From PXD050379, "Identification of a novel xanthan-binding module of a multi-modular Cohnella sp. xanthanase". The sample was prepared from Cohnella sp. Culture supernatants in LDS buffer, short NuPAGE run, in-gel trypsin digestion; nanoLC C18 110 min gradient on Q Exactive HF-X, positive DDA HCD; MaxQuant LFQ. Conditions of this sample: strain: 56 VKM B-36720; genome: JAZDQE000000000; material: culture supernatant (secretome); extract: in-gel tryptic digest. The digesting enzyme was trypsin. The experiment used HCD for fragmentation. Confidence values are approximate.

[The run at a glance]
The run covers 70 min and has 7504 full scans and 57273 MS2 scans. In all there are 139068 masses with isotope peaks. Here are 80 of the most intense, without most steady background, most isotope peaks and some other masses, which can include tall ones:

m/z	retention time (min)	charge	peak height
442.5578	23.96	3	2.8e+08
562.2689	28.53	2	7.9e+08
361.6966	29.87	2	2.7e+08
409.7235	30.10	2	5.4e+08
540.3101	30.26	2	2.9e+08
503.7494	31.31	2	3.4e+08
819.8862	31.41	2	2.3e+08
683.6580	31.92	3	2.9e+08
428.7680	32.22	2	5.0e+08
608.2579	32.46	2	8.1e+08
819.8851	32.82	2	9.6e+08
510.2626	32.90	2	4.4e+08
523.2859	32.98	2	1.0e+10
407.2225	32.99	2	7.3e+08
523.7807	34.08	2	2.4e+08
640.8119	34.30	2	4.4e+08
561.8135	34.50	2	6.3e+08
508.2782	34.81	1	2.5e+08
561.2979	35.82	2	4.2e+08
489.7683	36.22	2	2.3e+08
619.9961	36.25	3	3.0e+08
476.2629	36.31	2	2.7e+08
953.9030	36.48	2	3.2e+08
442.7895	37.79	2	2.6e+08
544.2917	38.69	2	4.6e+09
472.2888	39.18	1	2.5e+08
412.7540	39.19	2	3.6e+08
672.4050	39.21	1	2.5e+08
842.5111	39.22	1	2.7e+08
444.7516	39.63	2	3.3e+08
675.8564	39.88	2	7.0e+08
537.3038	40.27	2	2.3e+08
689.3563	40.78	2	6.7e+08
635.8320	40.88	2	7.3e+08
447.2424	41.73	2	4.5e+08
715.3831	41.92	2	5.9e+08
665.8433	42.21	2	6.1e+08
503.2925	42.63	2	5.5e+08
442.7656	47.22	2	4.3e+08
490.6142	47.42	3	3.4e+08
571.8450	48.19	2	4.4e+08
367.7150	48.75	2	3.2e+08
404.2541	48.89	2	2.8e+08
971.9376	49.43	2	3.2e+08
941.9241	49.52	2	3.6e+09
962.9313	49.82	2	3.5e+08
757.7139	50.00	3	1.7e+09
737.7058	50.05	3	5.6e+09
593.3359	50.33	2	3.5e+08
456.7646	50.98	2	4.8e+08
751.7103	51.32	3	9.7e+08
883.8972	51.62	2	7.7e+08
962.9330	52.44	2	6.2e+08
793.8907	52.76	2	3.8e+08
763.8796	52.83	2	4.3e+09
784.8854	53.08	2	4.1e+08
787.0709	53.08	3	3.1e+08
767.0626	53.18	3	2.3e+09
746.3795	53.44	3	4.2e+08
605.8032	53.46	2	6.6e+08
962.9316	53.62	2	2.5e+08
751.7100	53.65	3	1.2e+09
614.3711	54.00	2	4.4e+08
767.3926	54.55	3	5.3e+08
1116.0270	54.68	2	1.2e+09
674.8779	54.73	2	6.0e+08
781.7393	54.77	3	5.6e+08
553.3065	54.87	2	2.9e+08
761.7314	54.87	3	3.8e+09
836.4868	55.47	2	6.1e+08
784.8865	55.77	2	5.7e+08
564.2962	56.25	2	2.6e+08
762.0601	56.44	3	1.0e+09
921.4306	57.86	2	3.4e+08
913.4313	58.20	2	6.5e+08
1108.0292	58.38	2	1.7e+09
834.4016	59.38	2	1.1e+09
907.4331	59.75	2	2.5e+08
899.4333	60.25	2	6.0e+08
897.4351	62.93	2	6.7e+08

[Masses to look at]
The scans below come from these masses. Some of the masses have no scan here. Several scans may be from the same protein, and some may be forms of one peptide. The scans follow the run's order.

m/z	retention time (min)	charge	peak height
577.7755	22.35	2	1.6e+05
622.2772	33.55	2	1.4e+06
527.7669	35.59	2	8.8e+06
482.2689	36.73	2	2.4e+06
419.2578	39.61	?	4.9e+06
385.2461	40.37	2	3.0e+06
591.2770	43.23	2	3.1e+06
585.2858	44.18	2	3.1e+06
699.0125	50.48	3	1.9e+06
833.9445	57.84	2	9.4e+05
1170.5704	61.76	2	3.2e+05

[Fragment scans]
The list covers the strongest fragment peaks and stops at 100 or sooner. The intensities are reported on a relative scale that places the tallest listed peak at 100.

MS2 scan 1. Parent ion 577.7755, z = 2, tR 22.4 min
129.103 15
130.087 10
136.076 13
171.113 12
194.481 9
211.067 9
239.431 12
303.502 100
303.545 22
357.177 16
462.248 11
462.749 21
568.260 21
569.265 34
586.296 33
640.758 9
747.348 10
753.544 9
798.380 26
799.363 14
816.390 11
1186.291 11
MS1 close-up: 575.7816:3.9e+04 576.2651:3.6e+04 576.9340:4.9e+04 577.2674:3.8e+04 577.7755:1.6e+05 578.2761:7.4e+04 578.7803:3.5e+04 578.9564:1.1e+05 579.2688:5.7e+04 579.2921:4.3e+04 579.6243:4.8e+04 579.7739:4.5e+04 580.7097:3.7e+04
Proposed sequence: unassigned

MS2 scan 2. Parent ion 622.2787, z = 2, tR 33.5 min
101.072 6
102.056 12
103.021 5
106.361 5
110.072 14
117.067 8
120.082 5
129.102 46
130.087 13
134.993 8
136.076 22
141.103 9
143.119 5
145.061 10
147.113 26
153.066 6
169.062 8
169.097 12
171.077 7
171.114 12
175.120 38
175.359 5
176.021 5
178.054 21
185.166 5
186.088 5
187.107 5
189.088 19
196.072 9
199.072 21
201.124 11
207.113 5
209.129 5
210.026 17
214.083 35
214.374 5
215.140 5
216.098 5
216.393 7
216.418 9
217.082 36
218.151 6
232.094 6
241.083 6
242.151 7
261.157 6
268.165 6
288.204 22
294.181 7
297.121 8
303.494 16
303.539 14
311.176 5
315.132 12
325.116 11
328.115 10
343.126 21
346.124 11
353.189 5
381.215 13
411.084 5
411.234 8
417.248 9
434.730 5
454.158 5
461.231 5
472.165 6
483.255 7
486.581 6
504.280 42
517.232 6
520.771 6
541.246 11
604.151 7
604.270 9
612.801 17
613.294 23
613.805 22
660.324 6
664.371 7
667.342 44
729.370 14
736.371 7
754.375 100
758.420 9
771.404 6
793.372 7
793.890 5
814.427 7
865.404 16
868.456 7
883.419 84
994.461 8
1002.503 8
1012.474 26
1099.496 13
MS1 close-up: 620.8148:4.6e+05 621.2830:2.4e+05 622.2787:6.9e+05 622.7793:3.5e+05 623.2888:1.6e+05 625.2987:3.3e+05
Proposed sequence: GSSEESYSELR
Probability correct: 0.99
Alternatives: -
Peak annotations: Imm-E (102.056), a2 (117.067), Imm-Y (136.076), b2 (145.061), y1 (175.120), int(SE-CO) (189.088), int(SE-H2O) (199.072), b3-H2O (214.083), int(SE) (217.082), b3 (232.094), y2 (288.204), int(SEE-H2O) (328.115), b4-H2O (343.126), int(SEE) (346.124), y3 (417.248), b5-H2O (472.165), y4 (504.280), y9-H2O++ (541.246), y5 (667.342), y6-H2O (736.371), y6 (754.375), y7-H2O (865.404), y7 (883.419), y9 (1099.496)

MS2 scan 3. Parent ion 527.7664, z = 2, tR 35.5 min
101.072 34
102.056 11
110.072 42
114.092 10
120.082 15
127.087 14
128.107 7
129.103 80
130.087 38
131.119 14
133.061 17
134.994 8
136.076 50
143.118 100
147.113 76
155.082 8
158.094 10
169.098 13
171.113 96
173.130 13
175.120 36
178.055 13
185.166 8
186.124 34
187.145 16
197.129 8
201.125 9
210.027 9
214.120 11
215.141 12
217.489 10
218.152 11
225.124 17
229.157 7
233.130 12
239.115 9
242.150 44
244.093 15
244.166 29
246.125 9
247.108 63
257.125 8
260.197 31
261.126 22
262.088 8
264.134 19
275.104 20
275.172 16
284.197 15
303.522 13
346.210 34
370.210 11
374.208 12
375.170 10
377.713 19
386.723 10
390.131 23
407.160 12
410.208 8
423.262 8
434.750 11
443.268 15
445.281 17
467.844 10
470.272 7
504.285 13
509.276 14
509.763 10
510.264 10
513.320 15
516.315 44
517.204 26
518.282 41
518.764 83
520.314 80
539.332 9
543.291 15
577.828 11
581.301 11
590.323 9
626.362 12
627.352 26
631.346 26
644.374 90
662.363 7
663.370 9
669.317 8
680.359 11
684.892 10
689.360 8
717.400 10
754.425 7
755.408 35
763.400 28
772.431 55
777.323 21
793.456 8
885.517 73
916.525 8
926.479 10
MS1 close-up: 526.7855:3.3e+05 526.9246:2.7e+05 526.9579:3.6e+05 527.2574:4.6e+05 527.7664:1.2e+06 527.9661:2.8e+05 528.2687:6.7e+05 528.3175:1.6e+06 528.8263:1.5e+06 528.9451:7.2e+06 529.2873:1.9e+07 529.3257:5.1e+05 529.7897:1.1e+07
Proposed sequence: QYDQPYIK
Probability correct: 0.99
Alternatives: -
Peak annotations: a1 (101.072), y1-H2O (129.103), y1-NH3 (130.087), Imm-Y (136.076), y1 (147.113), y2 (260.197), a2 (264.134), b2-NH3 (275.104), int(PYI) (374.208), b3-NH3 (390.131), b3 (407.160), y3 (423.262), b4-H2O (517.204), parent-H2O++ (518.764), y4 (520.314), y5-NH3 (631.346), y6 (763.400), b6-H2O (777.323)

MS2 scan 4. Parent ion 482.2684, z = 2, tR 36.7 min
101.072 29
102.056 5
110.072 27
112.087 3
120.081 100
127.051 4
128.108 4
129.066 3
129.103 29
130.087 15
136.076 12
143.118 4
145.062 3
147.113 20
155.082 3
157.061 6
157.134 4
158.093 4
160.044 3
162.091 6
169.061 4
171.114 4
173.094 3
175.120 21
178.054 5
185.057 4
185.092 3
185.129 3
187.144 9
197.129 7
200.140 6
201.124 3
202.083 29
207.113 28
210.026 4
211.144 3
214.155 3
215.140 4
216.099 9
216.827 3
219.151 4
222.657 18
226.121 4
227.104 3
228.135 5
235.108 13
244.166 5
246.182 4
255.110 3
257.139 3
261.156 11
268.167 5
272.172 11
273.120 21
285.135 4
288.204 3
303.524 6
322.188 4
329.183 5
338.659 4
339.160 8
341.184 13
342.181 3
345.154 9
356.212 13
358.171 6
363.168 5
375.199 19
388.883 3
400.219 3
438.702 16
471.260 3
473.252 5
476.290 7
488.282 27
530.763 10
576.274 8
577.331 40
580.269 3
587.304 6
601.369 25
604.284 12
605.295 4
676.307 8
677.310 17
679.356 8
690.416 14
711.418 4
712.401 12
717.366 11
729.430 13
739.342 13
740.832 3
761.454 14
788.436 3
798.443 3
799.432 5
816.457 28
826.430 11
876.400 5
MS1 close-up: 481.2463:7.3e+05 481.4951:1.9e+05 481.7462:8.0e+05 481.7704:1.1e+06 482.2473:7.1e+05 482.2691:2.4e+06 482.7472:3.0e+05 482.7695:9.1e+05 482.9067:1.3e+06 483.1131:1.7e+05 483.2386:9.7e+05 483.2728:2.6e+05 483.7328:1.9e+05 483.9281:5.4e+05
Proposed sequence: SNAITSTLR via the M+1 peak
Probability correct: 0.99
Alternatives: -
Peak annotations: Imm-R-NH3 (112.087), y1-NH3 (158.093), y1 (175.120), b2-NH3 (185.057), b2 (202.083), b3-H2O (255.110), b3 (273.120), y2 (288.204), parent-NH3++ (473.252), y5 (577.331), y6 (690.416), y7 (761.454)

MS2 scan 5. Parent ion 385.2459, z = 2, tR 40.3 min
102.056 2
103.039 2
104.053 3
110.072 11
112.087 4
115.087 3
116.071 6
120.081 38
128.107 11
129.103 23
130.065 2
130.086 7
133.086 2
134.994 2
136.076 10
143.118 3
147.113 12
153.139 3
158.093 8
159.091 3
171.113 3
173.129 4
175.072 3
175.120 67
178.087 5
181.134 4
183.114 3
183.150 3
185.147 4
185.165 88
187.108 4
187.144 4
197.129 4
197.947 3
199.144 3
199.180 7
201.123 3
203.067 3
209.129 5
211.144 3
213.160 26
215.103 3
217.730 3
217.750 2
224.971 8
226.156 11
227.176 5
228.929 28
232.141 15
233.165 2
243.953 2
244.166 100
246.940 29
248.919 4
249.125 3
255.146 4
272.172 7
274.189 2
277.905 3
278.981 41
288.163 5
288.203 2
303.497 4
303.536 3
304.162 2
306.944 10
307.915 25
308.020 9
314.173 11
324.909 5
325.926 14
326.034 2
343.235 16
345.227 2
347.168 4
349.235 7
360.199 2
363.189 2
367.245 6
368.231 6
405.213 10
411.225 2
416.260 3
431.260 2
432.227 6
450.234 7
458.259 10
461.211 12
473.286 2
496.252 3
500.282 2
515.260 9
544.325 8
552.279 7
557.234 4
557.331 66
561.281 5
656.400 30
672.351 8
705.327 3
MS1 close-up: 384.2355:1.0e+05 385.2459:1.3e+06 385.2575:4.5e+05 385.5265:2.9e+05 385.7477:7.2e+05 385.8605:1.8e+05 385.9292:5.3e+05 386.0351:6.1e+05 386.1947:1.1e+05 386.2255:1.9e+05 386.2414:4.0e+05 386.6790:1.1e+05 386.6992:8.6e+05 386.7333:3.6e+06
Proposed sequence: IVVDVPK
Probability correct: 0.99
Alternatives: -
Peak annotations: y1-H2O (129.103), y1-NH3 (130.086), y1 (147.113), a2 (185.165), b2 (213.160), y2-H2O (226.156), y2 (244.166), int(VVD) (314.173), y3 (343.235), int(VDVP) (411.225), y4 (458.259), y5 (557.331), y6 (656.400)

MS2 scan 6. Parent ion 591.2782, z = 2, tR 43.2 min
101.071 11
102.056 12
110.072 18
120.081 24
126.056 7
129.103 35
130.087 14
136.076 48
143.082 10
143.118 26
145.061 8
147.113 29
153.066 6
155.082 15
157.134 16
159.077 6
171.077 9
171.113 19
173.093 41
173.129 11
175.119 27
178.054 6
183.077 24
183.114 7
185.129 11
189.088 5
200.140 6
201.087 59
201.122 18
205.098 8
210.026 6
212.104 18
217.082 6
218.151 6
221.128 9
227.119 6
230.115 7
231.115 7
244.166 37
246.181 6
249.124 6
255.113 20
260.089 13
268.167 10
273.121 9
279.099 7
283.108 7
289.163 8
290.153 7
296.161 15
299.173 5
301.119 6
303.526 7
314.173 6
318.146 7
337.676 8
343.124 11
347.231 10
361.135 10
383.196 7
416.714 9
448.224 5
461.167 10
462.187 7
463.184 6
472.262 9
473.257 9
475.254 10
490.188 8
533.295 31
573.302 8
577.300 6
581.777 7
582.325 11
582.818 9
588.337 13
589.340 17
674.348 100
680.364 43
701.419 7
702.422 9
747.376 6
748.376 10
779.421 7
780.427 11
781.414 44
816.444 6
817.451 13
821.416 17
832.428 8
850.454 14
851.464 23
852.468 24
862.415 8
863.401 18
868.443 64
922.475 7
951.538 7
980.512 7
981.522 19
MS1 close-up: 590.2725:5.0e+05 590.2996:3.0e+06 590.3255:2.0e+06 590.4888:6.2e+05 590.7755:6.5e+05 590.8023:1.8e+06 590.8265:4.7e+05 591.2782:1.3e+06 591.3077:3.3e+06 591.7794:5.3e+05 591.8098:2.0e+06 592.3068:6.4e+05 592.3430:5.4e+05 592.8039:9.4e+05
Proposed sequence: SGDTFPSLSDR
Probability correct: 0.99
Alternatives: -
Peak annotations: Imm-F (120.081), b2 (145.061), y1 (175.119), b3 (260.089), y2-NH3 (273.121), y6++ (337.676), b4-H2O (343.124), b4 (361.135), b5-H2O (490.188), y5 (577.300), y6 (674.348), y7 (821.416), y8 (922.475)
Likely co-fragmented peptide: EAYDIIEQAK (2+), giving y1 (147.113), b2 (201.087), y2 (218.151), y4 (475.254), y5 (588.337), y6 (701.419), y7 (816.444)

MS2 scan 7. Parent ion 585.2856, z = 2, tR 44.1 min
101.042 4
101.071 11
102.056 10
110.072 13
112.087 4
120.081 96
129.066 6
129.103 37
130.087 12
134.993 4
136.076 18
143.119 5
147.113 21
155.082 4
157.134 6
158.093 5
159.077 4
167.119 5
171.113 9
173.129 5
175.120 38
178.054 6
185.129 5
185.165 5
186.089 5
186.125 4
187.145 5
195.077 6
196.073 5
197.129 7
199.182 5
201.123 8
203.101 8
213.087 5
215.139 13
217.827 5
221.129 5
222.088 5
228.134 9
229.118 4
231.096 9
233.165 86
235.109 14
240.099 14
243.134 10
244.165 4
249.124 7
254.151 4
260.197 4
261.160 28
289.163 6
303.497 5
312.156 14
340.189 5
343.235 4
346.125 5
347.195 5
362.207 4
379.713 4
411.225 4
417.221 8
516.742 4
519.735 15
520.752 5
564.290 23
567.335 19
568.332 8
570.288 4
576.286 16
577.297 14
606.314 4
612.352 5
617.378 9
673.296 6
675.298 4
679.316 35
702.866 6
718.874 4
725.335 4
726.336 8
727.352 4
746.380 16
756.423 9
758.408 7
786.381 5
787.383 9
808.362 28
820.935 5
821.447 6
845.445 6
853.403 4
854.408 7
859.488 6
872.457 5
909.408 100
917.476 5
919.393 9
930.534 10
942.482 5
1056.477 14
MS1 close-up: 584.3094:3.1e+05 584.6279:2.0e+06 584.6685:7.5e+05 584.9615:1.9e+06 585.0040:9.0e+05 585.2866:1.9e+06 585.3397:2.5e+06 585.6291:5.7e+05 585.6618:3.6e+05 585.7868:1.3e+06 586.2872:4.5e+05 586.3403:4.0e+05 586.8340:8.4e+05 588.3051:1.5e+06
Proposed sequence: LFTEDFQNR
Probability correct: 0.99
Alternatives: -
Peak annotations: Imm-Q (101.071), Imm-E (102.056), Imm-R-NH3 (112.087), Imm-F (120.081), y1-NH3 (158.093), y1 (175.120), int(TE-CO) (203.101), int(TE-H2O) (213.087), int(FT-CO) (221.129), int(TE) (231.096), a2 (233.165), int(FT) (249.124), b2 (261.160), y2 (289.163), int(TED) (346.125), b3 (362.207), y3 (417.221), y8-H2O++ (519.735), y4 (564.290), y5 (679.316), y6 (808.362), y7 (909.408), y8 (1056.477)

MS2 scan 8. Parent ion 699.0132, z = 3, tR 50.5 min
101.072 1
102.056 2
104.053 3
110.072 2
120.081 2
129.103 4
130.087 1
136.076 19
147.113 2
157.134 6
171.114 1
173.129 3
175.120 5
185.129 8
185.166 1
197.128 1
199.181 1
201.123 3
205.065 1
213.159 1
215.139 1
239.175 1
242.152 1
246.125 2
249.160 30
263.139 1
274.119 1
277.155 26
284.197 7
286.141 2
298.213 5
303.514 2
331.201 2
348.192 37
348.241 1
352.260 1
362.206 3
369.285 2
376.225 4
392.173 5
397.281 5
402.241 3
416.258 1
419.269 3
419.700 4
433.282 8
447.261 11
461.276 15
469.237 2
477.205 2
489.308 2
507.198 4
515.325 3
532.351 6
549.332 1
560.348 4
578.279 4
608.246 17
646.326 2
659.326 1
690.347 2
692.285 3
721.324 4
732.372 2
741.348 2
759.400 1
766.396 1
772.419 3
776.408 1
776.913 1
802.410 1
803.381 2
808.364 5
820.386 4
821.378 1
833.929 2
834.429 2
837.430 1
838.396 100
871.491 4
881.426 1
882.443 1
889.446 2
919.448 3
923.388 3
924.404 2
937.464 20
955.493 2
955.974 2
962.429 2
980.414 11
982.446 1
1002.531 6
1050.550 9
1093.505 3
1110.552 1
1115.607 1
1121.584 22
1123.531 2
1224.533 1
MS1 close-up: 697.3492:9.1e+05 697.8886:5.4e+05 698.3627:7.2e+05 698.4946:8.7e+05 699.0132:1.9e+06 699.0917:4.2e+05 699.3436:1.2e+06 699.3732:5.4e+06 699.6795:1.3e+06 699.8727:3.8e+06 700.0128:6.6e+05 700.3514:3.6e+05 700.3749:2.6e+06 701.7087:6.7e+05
Proposed sequence: no reliable match

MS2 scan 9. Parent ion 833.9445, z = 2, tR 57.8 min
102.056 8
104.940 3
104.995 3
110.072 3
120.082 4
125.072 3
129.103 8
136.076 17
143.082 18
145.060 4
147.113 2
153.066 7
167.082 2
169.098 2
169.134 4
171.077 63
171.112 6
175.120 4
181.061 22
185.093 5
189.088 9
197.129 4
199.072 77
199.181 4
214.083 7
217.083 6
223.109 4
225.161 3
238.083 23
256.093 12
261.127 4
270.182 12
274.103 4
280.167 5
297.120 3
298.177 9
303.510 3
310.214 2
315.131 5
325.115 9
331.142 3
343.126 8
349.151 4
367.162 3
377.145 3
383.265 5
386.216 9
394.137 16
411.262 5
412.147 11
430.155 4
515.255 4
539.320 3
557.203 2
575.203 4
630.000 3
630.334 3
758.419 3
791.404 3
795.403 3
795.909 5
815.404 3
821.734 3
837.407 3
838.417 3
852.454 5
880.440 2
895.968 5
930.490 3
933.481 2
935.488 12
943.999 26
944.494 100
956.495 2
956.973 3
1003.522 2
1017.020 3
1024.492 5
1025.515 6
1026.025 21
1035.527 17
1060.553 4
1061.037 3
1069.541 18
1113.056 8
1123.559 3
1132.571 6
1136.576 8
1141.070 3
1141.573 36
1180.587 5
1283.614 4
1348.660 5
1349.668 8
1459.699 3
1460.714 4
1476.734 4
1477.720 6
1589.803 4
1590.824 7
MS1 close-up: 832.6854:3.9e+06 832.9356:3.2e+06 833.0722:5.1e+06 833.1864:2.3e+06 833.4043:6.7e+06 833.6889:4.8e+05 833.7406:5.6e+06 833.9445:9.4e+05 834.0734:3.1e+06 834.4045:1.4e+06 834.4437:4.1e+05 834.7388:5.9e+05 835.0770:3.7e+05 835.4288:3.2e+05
Proposed sequence: GIVLM[+15.9949]TPFYLEPNR via the M+1 peak
Probability correct: 0.80
Alternatives: something else (prob. 0.20)
Peak annotations: Imm-E (102.056), Imm-F (120.082), Imm-Y (136.076), b2 (171.112), y1 (175.120), b3 (270.182), b4 (383.265), y3 (386.216), y4 (515.255), y6 (791.404), y8 (1035.527), y9 (1136.576), y10 (1283.614), y13-H2O (1590.824)

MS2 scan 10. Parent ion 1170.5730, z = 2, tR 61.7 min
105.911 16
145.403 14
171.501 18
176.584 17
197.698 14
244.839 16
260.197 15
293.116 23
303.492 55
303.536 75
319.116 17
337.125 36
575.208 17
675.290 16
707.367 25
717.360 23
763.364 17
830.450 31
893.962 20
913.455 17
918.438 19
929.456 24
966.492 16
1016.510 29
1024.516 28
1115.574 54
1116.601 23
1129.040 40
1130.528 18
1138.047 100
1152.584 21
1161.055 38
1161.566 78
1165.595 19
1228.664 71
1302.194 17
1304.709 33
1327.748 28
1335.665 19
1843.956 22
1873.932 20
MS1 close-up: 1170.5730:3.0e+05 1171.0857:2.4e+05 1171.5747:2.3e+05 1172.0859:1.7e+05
Proposed sequence: YEGFGPSGSMVIVDALTNNVNR
Probability correct: 0.90
Alternatives: -
Peak annotations: b2 (293.116), y6 (717.360), y7 (830.450), y17++ (893.962), y18-H2O++ (913.455), y9 (1016.510), y20++ (1024.516), y10 (1115.574), parent-H2O++ (1161.566), y11 (1228.664), y12 (1327.748), y18 (1843.956)

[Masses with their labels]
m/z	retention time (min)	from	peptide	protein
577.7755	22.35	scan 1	not assigned	-
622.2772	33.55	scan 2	GSSEESYSELR	Probable transcriptional regulatory protein KB449_13585 (A0ABT6TJH1)
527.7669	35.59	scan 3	QYDQPYIK	SGNH/GDSL hydrolase family protein (A0ABT6TI22)
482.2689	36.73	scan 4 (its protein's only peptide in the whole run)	SNAITSTLR via the M+1 peak	DHA2 family efflux MFS transporter permease subunit (A0ABT6THF8) (rests on one peptide)
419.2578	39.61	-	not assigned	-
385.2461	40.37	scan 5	IVVDVPK	N-acetylmuramoyl-L-alanine amidase (A0ABT6TI73)
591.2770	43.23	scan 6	SGDTFPSLSDR	N-acetylmuramoyl-L-alanine amidase (A0ABT6TI73)
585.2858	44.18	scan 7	LFTEDFQNR	N-acetylmuramoyl-L-alanine amidase (A0ABT6TI73)
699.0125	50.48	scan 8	not assigned	-
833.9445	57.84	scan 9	GIVLM[+15.9949]TPFYLEPNR via the M+1 peak (uncertain)	SGNH/GDSL hydrolase family protein (A0ABT6TI22), if the peptide is right
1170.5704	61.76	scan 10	YEGFGPSGSMVIVDALTNNVNR	Probable transcriptional regulatory protein KB449_13585 (A0ABT6TJH1)

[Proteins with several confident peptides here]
- Scans 2 and 10: 2 peptides of Probable transcriptional regulatory protein KB449_13585 (KB449_13585, A0ABT6TJH1, Cohnella hashimotonis). These scans cover residues 73-105 of its 239 residues.
- Scans 5, 6 and 7: 3 peptides of N-acetylmuramoyl-L-alanine amidase (KB449_11295, A0ABT6TI73, Cohnella hashimotonis). These scans cover residues 236-242, 387-397 and 488-496 of its 512 residues.